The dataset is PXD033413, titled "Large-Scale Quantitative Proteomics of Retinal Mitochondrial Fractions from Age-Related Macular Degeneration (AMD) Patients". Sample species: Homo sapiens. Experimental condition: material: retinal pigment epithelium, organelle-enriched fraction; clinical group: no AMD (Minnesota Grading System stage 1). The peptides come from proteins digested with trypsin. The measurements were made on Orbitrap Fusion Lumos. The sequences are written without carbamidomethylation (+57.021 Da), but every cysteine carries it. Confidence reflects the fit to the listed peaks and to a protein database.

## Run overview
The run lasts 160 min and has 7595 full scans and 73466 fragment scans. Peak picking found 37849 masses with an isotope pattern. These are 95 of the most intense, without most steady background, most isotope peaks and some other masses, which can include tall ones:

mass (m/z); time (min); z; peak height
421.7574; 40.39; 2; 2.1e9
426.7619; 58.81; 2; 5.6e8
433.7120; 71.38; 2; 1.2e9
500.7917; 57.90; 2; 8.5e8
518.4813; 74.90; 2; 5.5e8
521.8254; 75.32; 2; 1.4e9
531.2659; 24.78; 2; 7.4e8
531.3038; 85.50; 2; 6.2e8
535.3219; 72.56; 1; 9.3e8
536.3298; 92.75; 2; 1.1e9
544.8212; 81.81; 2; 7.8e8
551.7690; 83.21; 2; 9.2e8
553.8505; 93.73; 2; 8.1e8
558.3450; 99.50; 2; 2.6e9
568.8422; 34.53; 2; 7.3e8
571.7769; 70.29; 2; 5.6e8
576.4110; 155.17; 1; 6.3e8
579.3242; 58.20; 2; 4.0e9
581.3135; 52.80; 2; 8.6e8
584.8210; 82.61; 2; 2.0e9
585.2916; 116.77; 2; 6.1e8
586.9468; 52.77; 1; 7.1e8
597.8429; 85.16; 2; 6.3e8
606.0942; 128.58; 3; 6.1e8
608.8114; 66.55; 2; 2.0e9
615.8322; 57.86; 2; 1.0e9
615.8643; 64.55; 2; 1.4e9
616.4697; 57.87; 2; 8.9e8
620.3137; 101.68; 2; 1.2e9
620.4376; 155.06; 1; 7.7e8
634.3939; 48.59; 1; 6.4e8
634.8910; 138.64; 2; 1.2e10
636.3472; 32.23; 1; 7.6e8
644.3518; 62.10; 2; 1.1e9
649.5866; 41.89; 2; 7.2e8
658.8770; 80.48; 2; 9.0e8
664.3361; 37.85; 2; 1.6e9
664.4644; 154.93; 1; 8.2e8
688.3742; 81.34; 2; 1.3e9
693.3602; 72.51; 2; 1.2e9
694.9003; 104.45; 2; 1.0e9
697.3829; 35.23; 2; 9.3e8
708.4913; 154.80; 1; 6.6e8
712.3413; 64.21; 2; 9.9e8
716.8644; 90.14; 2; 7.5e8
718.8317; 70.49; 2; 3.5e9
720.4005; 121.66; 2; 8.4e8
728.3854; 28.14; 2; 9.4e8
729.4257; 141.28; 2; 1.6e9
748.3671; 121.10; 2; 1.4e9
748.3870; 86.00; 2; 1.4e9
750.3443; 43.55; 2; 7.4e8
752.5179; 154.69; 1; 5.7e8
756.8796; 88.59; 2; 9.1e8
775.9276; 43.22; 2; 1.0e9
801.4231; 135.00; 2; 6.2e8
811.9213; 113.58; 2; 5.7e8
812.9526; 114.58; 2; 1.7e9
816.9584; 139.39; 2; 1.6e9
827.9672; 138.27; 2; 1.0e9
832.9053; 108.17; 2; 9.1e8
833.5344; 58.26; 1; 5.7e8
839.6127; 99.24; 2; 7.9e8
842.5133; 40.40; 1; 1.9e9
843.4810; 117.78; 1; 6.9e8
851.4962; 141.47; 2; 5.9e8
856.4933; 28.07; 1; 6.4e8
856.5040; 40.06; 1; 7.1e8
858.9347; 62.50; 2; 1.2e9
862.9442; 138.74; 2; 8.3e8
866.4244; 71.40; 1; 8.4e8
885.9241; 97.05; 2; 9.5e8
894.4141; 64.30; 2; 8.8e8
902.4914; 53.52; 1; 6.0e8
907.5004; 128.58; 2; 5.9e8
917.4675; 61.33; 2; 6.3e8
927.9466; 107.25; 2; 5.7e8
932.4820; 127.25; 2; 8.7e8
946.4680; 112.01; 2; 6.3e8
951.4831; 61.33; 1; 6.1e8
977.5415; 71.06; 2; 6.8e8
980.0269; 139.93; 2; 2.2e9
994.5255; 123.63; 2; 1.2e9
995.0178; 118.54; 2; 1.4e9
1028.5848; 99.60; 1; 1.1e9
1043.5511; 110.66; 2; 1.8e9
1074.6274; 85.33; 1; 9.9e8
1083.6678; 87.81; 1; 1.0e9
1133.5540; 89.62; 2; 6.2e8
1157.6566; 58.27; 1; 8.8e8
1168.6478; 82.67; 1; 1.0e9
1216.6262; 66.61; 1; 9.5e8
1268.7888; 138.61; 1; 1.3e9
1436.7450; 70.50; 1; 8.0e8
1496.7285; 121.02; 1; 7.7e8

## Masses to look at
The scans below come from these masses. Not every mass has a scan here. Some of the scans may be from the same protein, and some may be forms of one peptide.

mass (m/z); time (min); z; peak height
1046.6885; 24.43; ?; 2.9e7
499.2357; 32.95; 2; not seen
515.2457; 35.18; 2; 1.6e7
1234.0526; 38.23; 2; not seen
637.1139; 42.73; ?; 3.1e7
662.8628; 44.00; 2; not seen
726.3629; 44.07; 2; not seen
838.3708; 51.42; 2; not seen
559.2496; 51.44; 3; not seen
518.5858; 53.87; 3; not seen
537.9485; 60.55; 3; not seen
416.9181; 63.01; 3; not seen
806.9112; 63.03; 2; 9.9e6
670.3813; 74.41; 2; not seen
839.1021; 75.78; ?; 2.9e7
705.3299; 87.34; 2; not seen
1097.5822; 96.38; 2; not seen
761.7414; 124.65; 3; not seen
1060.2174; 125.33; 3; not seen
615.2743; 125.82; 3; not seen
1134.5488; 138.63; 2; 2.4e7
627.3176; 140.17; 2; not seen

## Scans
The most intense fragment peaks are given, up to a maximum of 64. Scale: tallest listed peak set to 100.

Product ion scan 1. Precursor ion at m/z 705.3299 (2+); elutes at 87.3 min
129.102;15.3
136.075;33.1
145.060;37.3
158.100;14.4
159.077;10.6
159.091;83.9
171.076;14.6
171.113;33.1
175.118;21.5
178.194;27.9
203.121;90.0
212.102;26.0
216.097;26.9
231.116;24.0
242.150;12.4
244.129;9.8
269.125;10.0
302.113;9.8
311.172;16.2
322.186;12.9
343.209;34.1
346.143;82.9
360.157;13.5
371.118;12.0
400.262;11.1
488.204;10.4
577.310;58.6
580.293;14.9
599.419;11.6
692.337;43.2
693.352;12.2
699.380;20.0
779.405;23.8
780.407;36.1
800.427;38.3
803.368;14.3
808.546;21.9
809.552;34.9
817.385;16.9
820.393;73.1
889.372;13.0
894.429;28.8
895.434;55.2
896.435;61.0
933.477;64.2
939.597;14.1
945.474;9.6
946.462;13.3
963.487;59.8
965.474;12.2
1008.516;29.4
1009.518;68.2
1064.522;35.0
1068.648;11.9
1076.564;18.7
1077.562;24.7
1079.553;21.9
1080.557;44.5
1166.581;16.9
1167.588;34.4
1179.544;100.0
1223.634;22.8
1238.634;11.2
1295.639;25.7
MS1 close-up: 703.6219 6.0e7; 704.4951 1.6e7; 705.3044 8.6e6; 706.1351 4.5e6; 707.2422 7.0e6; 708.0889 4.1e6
Labelled peaks: y1 +R 175.118; y3 +PA 343.209; y5 +SF 577.310; y6 +D 692.337; y7 +Q 820.393; y8 +L 933.477; y9 +M 1064.522; y10 +D 1179.544; b2 +MV 231.116; b3 +D 346.143; y7-NH3 803.368; a2 203.121; int DML 360.157
Leading candidate: MVDMLQDSFPAR - 99%
Protein: Retinaldehyde-binding protein 1 (RLBP1, P12271)

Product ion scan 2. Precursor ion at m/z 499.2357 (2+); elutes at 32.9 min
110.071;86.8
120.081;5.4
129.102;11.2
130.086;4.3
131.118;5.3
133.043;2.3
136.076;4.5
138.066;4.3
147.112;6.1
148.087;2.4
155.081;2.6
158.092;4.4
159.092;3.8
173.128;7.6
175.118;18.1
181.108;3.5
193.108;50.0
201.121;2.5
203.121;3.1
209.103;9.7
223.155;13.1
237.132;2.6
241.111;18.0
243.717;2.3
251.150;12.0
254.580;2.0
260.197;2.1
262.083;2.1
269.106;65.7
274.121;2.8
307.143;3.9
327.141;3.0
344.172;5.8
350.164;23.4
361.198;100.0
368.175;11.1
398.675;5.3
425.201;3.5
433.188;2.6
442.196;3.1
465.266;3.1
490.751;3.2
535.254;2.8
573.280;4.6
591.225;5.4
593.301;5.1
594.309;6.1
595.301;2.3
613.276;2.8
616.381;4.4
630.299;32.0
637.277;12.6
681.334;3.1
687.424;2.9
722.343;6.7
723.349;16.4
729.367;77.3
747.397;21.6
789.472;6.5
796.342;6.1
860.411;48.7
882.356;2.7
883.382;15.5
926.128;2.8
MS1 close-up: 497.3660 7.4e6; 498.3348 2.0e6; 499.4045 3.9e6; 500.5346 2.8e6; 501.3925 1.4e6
Labelled peaks: y1 +R 175.118; y2 +W 361.198; y4 +PD 573.280; y5 +G 630.299; y6 +V 729.367; y7 +M 860.411; b2 +HM 269.106; b3 +V 368.175; b4 +G 425.201; b6 +PD 637.277; y1-NH3 158.092; y2-NH3 344.172; y5-NH3 613.276; y5-NH3²⁺ 307.143; b3-H2O 350.164; a2 241.111; int GP 155.081; imm(H) 110.071; imm(W) 159.092
Leading candidate: HMVGPDWR - 99%
Protein: 5'-nucleotidase domain-containing protein 2 (NT5DC2, Q9H857)

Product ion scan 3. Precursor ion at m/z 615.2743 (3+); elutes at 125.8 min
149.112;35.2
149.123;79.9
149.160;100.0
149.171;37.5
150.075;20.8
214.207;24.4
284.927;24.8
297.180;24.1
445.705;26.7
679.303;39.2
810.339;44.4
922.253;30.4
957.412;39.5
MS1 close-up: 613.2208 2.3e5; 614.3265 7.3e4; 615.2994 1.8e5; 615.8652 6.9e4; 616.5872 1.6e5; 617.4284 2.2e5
Labelled peaks: y5 679.303; y6 +M 810.339; y7 +F 957.412
Leading candidate: ESQNVESIFMCLACR - 60%
Protein: Ras-related protein Rab-33A (RAB33A, Q14088), if the peptide is right

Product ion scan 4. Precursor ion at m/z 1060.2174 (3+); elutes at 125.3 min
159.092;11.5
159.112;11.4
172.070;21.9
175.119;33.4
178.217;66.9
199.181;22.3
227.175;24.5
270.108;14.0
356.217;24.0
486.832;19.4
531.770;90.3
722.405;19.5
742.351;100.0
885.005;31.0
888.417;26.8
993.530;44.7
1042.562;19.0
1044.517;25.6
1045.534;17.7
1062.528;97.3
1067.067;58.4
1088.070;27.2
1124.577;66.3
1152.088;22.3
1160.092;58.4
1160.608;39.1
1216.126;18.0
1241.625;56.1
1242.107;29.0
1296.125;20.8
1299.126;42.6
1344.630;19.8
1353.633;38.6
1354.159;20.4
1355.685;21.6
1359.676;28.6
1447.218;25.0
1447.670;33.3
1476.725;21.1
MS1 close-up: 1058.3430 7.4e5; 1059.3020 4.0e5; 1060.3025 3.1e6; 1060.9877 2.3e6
Labelled peaks: y1 +R 175.119; y17²⁺ 885.005; y19²⁺ +GC 993.530; y20²⁺ +F 1067.067; y21²⁺ +D 1124.577; y22²⁺ +A 1160.092; y23²⁺ +Y 1241.625; y24²⁺ +D 1299.126; y25²⁺ +L 1355.685; y27²⁺ +LE 1476.725; b2 +LL 227.175; a2 199.181; int LLE 356.217
Leading candidate: LLLELDYADFGCPATTTTATVPTTRPVVR - 90%
Protein: Vasorin (VASN, Q6EMK4)

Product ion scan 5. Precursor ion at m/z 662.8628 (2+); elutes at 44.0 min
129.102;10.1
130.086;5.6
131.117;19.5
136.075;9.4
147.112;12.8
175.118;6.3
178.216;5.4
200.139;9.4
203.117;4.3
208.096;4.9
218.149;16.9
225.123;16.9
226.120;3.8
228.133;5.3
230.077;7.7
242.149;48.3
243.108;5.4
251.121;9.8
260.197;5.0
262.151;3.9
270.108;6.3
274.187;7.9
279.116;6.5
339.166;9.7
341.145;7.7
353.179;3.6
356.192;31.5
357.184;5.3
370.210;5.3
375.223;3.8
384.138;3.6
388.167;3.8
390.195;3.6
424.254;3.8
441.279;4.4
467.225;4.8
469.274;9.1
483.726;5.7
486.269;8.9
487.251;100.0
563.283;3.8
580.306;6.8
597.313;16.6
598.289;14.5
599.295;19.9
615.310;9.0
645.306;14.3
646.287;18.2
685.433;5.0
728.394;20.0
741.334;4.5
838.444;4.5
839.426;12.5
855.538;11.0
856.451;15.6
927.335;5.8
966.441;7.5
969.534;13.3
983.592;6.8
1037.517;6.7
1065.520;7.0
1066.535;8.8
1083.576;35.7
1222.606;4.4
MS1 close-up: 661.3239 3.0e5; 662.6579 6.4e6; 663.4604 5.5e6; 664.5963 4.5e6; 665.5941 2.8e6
Labelled peaks: y1 +K 147.112; y2 +A 218.149; y4 +GN(deam) 390.195; y5 +P 487.251; y6 +Q 615.310; y7 +L 728.394; y8 +Q 856.451; y9 +L 969.534; y10 +N 1083.576; b2 +LQ 242.149; b3 +N 356.192; b4 +L 469.274; y1-H2O 129.102; y1-NH3 130.086; y2-H2O 200.139; y8-NH3 839.426; b2-NH3 225.123; b3-NH3 339.166; b5-NH3 580.306; a4 441.279; int QP 226.120; int NL 228.133; int QN 243.108; int PGN(deam) 270.108; int PGN(deam)A 341.145; int QLQ 370.210
Leading candidate: LQNLQLQPGN(deam)AK - 98%
Protein: Sterol carrier protein 2 (SCP2, P22307)

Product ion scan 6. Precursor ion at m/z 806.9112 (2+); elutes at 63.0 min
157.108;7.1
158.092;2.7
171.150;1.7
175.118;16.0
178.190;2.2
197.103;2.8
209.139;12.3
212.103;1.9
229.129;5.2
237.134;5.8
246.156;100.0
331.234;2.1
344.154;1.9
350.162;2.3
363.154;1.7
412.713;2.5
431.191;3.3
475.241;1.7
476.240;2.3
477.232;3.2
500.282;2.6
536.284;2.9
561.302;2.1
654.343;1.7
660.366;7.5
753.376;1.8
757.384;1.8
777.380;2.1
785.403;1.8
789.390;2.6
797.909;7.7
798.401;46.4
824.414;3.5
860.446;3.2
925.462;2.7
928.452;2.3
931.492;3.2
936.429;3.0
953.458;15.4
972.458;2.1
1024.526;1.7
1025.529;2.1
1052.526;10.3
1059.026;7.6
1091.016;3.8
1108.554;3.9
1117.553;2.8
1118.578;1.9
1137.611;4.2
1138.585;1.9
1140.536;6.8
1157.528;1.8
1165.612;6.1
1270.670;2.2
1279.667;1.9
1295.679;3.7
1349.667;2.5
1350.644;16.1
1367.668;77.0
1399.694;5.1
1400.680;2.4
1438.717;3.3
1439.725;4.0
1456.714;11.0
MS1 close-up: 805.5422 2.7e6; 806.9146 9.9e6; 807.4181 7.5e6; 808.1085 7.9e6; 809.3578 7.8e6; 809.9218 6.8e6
Labelled peaks: y1 +R 175.118; y2 +A 246.156; y5 +ISN(deam) 561.302; y6 +V 660.366; y8 +AE 860.446; y10 +WA 1117.553; y14 1399.694; y15 +G 1456.714; b8 753.376; b9 +A 824.414; b9²⁺ 412.713; b10 +E 953.458; b10²⁺ 477.232; b11 +V 1052.526; b12 +I 1165.612; b14 +SN(deam) 1367.668; b15 +A 1438.717; y1-H2O 157.108; y1-NH3 158.092; y2-NH3 229.129; y3-NH3 344.154; y4-NH3 431.191; b2-NH3 197.103; b10-NH3 936.429; b14-H2O 1349.667; b14-NH3 1350.644; a10 925.462; a11 1024.526; a12 1137.611; prec-H2O²⁺ 797.909; prec-NH3²⁺ 798.401; int GPG 212.103; a11+i 1025.529; b15+i 1439.725
Leading candidate: RGPGGAWAAEVISN(deam)AR - 99%
Protein: Serum amyloid A-2 protein (SAA2, P0DJI9)

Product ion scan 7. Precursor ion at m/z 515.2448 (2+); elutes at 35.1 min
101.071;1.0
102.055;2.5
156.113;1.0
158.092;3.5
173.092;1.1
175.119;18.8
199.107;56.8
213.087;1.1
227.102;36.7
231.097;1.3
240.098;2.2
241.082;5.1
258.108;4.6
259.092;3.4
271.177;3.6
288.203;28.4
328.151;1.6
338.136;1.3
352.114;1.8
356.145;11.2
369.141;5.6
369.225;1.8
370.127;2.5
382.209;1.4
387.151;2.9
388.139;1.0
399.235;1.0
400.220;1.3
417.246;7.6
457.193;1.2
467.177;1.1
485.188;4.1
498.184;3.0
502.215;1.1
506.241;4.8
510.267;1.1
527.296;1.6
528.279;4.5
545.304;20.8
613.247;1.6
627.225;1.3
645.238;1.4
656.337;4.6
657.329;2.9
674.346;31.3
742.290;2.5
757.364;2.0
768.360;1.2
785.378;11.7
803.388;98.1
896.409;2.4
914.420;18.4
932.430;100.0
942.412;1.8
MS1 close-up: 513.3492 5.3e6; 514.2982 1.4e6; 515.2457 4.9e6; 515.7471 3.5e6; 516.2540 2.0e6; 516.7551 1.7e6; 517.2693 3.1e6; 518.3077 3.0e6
Labelled peaks: y1 +R 175.119; y2 +L 288.203; y3 +E 417.246; y4 +Q 545.304; y5 +E 674.346; y6 +E 803.388; y7 +E 932.430; b2 +PE 227.102; b3 +E 356.145; b4 +E 485.188; b5 +Q 613.247; b6 +E 742.290; y1-NH3 158.092; y2-NH3 271.177; y3-H2O 399.235; y3-NH3 400.220; y4-H2O 527.296; y4-NH3 528.279; y5-H2O 656.337; y6-H2O 785.378; y7-H2O 914.420; b3-H2O 338.136; b4-H2O 467.177; a2 199.107; a3 328.151; a4 457.193; prec-H2O²⁺ 506.241; int EE-CO 231.097; int EQ-H2O 240.098; int EE-H2O 241.082; int EQ 258.108; int EE 259.092; int EEQ-H2O 369.141; int EEQ 387.151; imm(Q) 101.071; imm(E) 102.055
Leading candidate: PEEEQELR - 99%
Protein: Retinaldehyde-binding protein 1 (RLBP1, P12271)

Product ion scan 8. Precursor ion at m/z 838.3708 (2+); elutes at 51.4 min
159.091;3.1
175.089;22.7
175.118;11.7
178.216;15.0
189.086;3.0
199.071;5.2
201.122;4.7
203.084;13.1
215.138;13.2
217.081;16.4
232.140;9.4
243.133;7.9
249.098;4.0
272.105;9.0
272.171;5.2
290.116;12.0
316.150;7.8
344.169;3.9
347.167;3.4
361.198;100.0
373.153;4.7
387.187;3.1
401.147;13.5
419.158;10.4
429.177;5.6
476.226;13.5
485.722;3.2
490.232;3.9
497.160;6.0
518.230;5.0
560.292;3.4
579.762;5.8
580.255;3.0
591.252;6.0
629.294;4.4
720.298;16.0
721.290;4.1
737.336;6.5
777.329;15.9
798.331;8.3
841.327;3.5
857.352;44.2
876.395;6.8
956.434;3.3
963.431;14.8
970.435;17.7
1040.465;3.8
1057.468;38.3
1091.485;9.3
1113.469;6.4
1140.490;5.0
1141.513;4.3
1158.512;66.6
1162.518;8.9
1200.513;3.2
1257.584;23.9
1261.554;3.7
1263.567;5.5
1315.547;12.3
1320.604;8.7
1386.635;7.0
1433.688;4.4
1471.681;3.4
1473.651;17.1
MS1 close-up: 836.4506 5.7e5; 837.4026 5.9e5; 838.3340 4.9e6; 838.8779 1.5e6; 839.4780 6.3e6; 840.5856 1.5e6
Labelled peaks: y1 +R 175.118; y2 +W 361.198; y3 +D 476.226; y4 +D 591.252; y5 +E 720.298; y6 +H 857.352; y7 +L 970.435; y7²⁺ 485.722; y8 +S 1057.468; y9 +T 1158.512; y9²⁺ 579.762; y10 +V 1257.584; y10²⁺ 629.294; y11 +E 1386.635; y12 +S 1473.651; y12²⁺ 737.336; b2 +AM 203.084; b3 +S 290.116; b4 +E 419.158; b5 +V 518.230; b9 956.434; b11 +ED 1200.513; b12 +D 1315.547; y2-NH3 344.169; y9-H2O 1140.490; b3-H2O 272.105; b4-H2O 401.147; a2 175.089; a5 490.232; int TS 189.086; int SE-H2O 199.071; int VT 201.122; int SE 217.081; int SEV 316.150; int HEDD 497.160; imm(W) 159.091
Leading candidate: AMSEVTSLHEDDWR - 99%
Protein: Lipolysis-stimulated lipoprotein receptor (LSR, Q86X29)

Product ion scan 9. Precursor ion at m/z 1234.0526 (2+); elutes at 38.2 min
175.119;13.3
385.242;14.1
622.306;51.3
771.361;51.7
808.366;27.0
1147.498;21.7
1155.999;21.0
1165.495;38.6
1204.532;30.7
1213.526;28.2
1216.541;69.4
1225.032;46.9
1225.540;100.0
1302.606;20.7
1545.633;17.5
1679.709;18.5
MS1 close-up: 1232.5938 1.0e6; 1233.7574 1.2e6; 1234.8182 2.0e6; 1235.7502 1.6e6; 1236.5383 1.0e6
Labelled peaks: y1 +R 175.119; y4 +FHY 622.306; y6 +AD 808.366; y11 1165.495; y20²⁺ 1155.999; b6 771.361; b10 1302.606; y11-H2O 1147.498; y15-NH3 1679.709; prec-H2O²⁺ 1225.032; prec-NH3²⁺ 1225.540
Leading candidate: RQEEIDYRPDGGAGDADFHYR - 90%
Protein: Chloride channel CLIC-like protein 1 (CLCC1, Q96S66)

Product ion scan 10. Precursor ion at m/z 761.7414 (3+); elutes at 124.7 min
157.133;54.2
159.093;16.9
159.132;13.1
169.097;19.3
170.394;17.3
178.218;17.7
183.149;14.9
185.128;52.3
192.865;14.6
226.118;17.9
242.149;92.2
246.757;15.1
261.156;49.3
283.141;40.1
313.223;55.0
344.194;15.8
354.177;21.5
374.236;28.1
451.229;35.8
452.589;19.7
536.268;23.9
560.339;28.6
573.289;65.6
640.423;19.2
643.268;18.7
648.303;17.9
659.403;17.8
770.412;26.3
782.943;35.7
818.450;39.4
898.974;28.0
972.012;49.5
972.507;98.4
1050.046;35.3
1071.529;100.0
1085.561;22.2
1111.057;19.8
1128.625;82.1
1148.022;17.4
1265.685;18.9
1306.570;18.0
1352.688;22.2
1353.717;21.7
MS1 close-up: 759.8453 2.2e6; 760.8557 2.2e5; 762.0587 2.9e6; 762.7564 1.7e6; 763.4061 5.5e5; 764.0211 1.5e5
Labelled peaks: y2 +NK 261.156; y3 +L 374.236; y5 +SV 560.339; y6 +V 659.403; y11 1128.625; y12 +H 1265.685; y15²⁺ +IVS 782.943; y16²⁺ +A 818.450; y18²⁺ +FC 972.012; y20²⁺ +GV 1050.046; y21²⁺ +A 1085.561; b2 +IA 185.128; b3 +G 242.149; a2 157.133; int PA 169.097; y18²⁺+i 972.507
Leading candidate: IAGVFCAIVSHPADSVVSVLNK - 99%
Protein: Solute carrier family 25 member 3 (SLC25A3, Q00325)

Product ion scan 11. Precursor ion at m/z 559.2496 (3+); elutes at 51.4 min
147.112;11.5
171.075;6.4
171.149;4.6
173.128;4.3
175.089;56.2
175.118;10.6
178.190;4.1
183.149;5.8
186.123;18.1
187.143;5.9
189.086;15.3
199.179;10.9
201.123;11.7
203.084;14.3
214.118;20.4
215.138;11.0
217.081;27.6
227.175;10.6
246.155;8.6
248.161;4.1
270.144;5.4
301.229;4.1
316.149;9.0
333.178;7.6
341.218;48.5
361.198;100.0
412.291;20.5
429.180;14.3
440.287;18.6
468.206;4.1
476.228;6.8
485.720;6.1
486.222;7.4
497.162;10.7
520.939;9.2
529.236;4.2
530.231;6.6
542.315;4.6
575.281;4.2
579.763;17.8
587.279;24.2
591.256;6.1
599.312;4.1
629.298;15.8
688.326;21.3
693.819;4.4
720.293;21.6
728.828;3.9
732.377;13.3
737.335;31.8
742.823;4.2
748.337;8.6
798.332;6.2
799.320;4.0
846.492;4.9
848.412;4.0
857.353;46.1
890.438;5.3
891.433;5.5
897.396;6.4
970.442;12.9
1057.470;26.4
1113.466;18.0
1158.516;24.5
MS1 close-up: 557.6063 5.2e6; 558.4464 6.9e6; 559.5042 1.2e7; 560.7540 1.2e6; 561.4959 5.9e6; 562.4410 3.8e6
The same neutral mass as scan 8, at another charge and at about the same time. Recurring here: scan 8's y6, y7, y7²⁺, y8, y9, y9²⁺, y10²⁺ and y12²⁺.
Labelled peaks: y1 +R 175.118; y2 +W 361.198; y3 +D 476.228; y4 +D 591.256; y5 +E 720.293; y6 +H 857.353; y6²⁺ 429.180; y7 +L 970.442; y7²⁺ 485.720; y8 +S 1057.470; y8²⁺ 529.236; y9 +T 1158.516; y9²⁺ 579.763; y10²⁺ +V 629.298; y11²⁺ +E 693.819; y12²⁺ +S 737.335; b2 +AM 203.084; y12-NH3²⁺ 728.828; a2 175.089; int TS-H2O 171.075; int VT-CO 173.128; int TS 189.086; int VT 201.123; int SE 217.081; int SEV 316.149; int HEDD 497.162; y7²⁺+i 486.222
Leading candidate: AMSEVTSLHEDDWR - 99%
Protein: Lipolysis-stimulated lipoprotein receptor (LSR, Q86X29)

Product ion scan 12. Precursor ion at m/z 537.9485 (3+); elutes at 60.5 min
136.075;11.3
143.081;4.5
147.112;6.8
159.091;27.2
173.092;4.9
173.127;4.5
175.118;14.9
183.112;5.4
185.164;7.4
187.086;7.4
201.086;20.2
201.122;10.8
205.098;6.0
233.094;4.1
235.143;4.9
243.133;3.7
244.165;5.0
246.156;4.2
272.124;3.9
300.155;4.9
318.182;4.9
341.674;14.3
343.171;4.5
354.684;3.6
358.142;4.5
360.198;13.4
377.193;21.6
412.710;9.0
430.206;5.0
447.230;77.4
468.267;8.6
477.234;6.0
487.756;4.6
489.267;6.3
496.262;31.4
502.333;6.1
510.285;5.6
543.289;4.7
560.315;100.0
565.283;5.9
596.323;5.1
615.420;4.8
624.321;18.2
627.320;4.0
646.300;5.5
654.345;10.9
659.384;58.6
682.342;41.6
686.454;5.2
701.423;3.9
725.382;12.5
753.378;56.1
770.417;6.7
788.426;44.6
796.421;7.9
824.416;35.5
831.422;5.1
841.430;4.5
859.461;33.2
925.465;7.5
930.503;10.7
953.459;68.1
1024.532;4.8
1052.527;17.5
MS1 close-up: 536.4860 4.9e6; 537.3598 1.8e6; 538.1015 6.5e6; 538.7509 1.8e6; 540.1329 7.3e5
Compared with scan 6, this peptide measures about 0.98 Da lighter. Recurring here: that scan's b8, b9, b9²⁺, b10, b10²⁺, b11, y1 and y2. Shifted by that mass: scan 6's y5 to 560.315, y6 to 659.384, y8 to 859.461.
Labelled peaks: y1 +R 175.118; y2 +A 246.156; y3 +N 360.198; y4 +S 447.230; y5 +I 560.315; y6 +V 659.384; y7 +E 788.426; y8 +A 859.461; y9 +A 930.503; b6 496.262; b7 +W 682.342; b7²⁺ 341.674; b8 +A 753.378; b8²⁺ 377.193; b9 +A 824.416; b9²⁺ 412.710; b10 +E 953.459; b10²⁺ 477.234; b11 +V 1052.527; y3-NH3 343.171; y4-NH3 430.206; y5-NH3 543.289; y7-H2O 770.417; a6 468.267; a7 654.345; a8 725.382; a9 796.421; a10 925.465; a11 1024.532; int AA 143.081; int AE-CO 173.092; int IS-CO 173.127; int IS-H2O 183.112; int AE 201.086; int IS 201.122; int AAE 272.124; int AEV 300.155; imm(W) 159.091
Leading candidate: RGPGGAWAAEVISNAR - 99%
Protein: Serum amyloid A-2 protein (SAA2, P0DJI9)

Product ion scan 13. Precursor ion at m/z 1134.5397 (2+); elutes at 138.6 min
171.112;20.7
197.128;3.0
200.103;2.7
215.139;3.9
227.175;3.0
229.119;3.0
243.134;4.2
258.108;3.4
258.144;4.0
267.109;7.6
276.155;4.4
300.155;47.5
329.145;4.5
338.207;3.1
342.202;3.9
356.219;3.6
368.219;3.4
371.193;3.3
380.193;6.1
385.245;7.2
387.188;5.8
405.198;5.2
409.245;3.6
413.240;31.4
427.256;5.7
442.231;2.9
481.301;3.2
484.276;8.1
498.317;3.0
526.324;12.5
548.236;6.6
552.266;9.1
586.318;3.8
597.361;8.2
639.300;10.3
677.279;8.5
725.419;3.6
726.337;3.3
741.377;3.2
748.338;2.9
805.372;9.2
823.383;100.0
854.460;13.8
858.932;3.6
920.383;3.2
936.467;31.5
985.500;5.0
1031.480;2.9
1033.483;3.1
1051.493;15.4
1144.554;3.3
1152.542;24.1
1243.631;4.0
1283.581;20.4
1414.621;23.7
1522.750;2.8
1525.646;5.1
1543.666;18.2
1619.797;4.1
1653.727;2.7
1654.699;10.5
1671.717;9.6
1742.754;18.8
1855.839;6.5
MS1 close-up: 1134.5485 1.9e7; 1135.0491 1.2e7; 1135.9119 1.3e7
Labelled peaks: y2 +EK 276.155; y3 +E 405.198; y4 +F 552.266; y5 +S 639.300; y6 +S 726.337; y7 +P 823.383; y8 +L 936.467; y9 +D 1051.493; y10 +T 1152.542; y11 +M 1283.581; y12 +M 1414.621; y13 +E 1543.666; y14 +Q 1671.717; y15 +A 1742.754; y16 +L 1855.839; b2 +AV 171.112; b3 +E 300.155; b4 +I 413.240; b5 +L 526.324; b6 +A 597.361; b7 +Q 725.419; b8 +E 854.460; b9 +M 985.500; y2-H2O 258.144; y3-H2O 387.188; y7-H2O 805.372; y9-H2O 1033.483; y13-H2O 1525.646; y14-H2O 1653.727; y14-NH3 1654.699; a4 385.245; int AQ 200.103; int EI-CO 215.139; int IL 227.175; int VE 229.119; int EI 243.134; int QE 258.108; int AQE 329.145; int EIL-H2O 338.207; int VEI 342.202; int EIL 356.219; int EILA 427.256; int LAQE 442.231; int PSSFE 548.236; int PSSFEE 677.279
Leading candidate: AVEILAQEMMTDLPSSFEEK - 99%
Protein: Sterol carrier protein 2 (SCP2, P22307)

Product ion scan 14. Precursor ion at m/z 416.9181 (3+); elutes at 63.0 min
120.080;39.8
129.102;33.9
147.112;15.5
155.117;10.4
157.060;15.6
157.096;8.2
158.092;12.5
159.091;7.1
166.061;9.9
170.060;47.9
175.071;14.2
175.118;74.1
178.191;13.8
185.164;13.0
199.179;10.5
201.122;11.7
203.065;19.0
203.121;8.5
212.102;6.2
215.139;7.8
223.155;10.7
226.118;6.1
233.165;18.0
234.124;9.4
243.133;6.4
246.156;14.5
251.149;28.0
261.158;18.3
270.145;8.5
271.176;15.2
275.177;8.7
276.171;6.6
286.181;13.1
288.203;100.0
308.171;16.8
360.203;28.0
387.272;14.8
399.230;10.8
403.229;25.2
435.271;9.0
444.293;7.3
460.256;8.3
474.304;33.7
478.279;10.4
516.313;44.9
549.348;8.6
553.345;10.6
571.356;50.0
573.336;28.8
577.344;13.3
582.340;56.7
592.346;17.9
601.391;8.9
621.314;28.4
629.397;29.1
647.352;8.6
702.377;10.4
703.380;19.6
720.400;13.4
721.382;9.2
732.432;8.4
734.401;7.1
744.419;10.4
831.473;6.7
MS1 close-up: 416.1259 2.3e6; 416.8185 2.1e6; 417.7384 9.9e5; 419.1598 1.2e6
Labelled peaks: y1 +R 175.118; y2 +I 288.203; y3 +V 387.272; y4 +S 474.304; y5 +P 571.356; y5²⁺ 286.181; b3 +GLH 308.171; b5 +LG 478.279; b6 +V 577.344; y1-NH3 158.092; y2-NH3 271.176; y5-H2O 553.345; a6 549.348
Leading candidate: GLHLGVTPSVIR - 99%
Protein: Tripeptidyl-peptidase 1 (TPP1, O14773)

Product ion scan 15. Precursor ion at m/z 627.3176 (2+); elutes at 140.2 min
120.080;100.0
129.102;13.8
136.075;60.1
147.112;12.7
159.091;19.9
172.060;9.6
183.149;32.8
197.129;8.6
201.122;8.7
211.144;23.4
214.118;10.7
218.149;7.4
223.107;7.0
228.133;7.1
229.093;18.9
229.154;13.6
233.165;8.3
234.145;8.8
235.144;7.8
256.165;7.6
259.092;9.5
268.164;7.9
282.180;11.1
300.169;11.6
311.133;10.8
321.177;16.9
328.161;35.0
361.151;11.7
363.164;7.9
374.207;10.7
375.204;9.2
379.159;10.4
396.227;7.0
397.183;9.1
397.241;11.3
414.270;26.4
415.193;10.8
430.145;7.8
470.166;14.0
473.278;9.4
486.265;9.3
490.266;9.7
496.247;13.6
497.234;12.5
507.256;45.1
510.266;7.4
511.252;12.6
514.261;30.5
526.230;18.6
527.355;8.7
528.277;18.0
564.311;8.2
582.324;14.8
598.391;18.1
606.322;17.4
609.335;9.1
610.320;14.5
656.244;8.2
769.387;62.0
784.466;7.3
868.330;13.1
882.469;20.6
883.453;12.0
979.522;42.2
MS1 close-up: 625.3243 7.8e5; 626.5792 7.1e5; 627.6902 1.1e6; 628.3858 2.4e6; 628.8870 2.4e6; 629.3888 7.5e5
Labelled peaks: y1 +K 147.112; y2 +A 218.149; y4 +PV 414.270; y5 +L 527.355; y6 +A 598.391; y7 +W 784.466; b4 470.166; b5 +W 656.244; y1-H2O 129.102; y2-NH3 201.122; y4-NH3 397.241; y8-NH3 882.469; imm(W) 159.091
Leading candidate: (pyro)-QGWDWALPVAK - 99%
Protein: Transmembrane protein 161A (TMEM161A, Q9NX61)
Likely also present: YSQFINFPIYVWSSK [z=3] - y2 234.145; y3 321.177; b3 379.159; y4 507.256; b4 526.230; y5 606.322; y6 769.387; y8 979.522

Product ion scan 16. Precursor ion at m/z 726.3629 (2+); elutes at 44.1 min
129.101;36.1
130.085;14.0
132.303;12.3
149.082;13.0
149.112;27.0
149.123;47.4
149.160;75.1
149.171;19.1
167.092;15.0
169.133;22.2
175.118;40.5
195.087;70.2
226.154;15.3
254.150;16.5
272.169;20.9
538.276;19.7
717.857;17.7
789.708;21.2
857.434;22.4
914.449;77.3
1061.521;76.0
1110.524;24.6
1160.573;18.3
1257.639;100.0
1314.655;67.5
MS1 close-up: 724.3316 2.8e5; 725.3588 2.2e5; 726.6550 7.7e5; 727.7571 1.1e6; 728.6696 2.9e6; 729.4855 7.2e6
Labelled peaks: y1 +R 175.118; y2 +P 272.169; y7 857.434; y8 +G 914.449; y9 +F 1061.521; y10 +V 1160.573; y11 +P 1257.639; y12 +G 1314.655; b2 +HG 195.087; b5 +PVF 538.276; a2 167.092; prec-NH3²⁺ 717.857; int GPV 254.150
Leading candidate: HGPVFGPCSQLPR - 99%
Protein: Retinaldehyde-binding protein 1 (RLBP1, P12271)

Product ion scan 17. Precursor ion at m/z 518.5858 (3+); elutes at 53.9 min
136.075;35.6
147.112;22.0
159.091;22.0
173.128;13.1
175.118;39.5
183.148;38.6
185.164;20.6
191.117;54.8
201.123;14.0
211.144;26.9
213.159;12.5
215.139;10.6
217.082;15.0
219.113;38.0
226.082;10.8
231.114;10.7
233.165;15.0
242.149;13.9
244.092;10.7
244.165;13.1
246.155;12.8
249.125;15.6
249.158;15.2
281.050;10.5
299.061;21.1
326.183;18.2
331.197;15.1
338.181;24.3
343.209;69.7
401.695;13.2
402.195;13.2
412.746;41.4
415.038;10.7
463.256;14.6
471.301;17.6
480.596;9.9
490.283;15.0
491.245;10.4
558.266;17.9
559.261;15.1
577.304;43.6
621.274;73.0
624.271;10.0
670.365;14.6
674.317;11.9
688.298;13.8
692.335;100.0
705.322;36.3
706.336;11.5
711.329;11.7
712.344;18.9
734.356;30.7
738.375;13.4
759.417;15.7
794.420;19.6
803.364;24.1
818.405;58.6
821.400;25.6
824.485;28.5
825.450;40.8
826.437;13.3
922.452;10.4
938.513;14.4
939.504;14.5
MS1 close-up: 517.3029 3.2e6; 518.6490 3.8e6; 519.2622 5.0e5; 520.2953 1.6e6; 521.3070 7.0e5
Compared with scan 1, this peptide measures about 144.09 Da heavier. The peaks in common include that scan's y1, y3, y5 and y6.
Labelled peaks: y1 +R 175.118; y2 +A 246.155; y3 +P 343.209; y5 +SF 577.304; y6 +D 692.335; b5 621.274; b6 +L 734.356; y3-NH3 326.183; y6-H2O 674.317; y7-NH3 803.364; y7-H2O²⁺ 401.695; y7-H2O²⁺+i 402.195
Leading candidate: KMVDM(ox)LQDSFPAR - 55% or KM(ox)VDMLQDSFPAR - 45%
Protein: Retinaldehyde-binding protein 1 (RLBP1, P12271)

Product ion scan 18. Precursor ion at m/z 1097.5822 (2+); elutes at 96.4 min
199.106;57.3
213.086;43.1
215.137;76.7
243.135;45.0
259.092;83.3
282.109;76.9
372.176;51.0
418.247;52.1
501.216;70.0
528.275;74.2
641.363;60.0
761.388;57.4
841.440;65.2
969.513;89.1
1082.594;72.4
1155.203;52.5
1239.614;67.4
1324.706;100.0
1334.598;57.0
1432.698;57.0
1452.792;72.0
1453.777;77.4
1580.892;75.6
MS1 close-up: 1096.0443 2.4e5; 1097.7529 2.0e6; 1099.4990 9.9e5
Labelled peaks: y5 528.275; y6 +I 641.363; y8 +AE 841.440; y9 +Q 969.513; y10 +I 1082.594; y12 +EL 1324.706; y13 +Q 1452.792; y14 +K 1580.892; b2 +EI 243.135; b3 +E 372.176; b4 +E 501.216; a2 215.137; int EE 259.092
Leading candidate: EIEELKQELIQAEIQN(-nh3)GVK - 50% or EIEELKQELIQAEIQ(-nh3)NGVK - 25%
Protein: Aminoacyl tRNA synthase complex-interacting multifunctional protein 1 (AIMP1, Q12904), if the peptide is right

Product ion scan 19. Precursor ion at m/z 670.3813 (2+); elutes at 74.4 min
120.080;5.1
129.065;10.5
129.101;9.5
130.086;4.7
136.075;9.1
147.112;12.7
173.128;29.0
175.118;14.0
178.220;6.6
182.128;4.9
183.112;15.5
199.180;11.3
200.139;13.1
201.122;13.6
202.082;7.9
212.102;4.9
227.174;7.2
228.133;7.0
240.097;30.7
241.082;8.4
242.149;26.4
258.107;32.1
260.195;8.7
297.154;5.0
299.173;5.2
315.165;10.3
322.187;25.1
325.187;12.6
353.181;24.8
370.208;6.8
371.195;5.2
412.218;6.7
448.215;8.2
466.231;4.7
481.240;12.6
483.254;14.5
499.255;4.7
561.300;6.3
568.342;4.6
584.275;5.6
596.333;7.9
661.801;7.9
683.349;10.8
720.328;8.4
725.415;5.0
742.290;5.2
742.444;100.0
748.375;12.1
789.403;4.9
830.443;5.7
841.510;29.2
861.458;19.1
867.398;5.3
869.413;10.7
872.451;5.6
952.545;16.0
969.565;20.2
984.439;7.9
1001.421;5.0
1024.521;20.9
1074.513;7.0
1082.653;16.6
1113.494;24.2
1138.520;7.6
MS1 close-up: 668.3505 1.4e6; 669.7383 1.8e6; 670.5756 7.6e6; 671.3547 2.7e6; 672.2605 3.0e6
Labelled peaks: y1 +K 147.112; y2 +L 260.195; y7 742.444; y8 +V 841.510; y9 +Q 969.565; y10 +I 1082.653; b2 +EQ 258.107; b3 +I 371.195; b4 +Q 499.255; y1-H2O 129.101; y1-NH3 130.086; y7-NH3 725.415; y9-NH3 952.545; b2-H2O 240.097; b2-NH3 241.082; b3-H2O 353.181; b4-H2O 481.240; int QV-CO 200.139; int SN 202.082; int QV 228.133; int QI 242.149; int SNL-H2O 297.154; int SNL 315.165; int QVP 325.187; int QIQ 370.208; int QVPS 412.218; int PSNLA 483.254; int PSNLAL 596.333
Leading candidate: EQIQVPSNLALK - 99%
Protein: Ras-related protein Rab-33A (RAB33A, Q14088)

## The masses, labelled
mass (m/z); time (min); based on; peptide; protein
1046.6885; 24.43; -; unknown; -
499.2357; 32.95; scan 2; HMVGPDWR; NT5DC2
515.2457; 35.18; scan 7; PEEEQELR; RLBP1
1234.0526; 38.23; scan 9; RQEEIDYRPDGGAGDADFHYR; CLCC1
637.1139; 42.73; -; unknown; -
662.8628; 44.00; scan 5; LQNLQLQPGN(deam)AK; SCP2
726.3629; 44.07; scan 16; HGPVFGPCSQLPR; RLBP1
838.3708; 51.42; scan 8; AMSEVTSLHEDDWR; LSR
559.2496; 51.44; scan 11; AMSEVTSLHEDDWR; LSR
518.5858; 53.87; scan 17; KMVDM(ox)LQDSFPAR (site uncertain); RLBP1
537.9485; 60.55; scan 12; RGPGGAWAAEVISNAR; SAA2
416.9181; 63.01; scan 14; GLHLGVTPSVIR; TPP1
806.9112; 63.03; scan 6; RGPGGAWAAEVISN(deam)AR; SAA2
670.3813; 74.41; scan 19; EQIQVPSNLALK; RAB33A
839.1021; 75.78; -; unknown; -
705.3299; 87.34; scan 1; MVDMLQDSFPAR; RLBP1
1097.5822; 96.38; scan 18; EIEELKQELIQAEIQN(-nh3)GVK (uncertain); AIMP1, if the peptide is right
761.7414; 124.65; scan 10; IAGVFCAIVSHPADSVVSVLNK; SLC25A3
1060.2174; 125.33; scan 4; LLLELDYADFGCPATTTTATVPTTRPVVR; VASN
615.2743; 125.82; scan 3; ESQNVESIFMCLACR (uncertain); RAB33A, if the peptide is right
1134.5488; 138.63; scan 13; AVEILAQEMMTDLPSSFEEK; SCP2
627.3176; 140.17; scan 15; (pyro)-QGWDWALPVAK; TMEM161A

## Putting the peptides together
- Scans 1, 7, 16 and 17: 4 peptides of Retinaldehyde-binding protein 1 (RLBP1, P12271). These scans cover residues 12-19, 30-42 and 222-234 of its 317 residues.
- Scans 5 and 13: 2 peptides of Sterol carrier protein 2 (SCP2, P22307). These scans cover residues 251-270 and 535-546 of its 547 residues.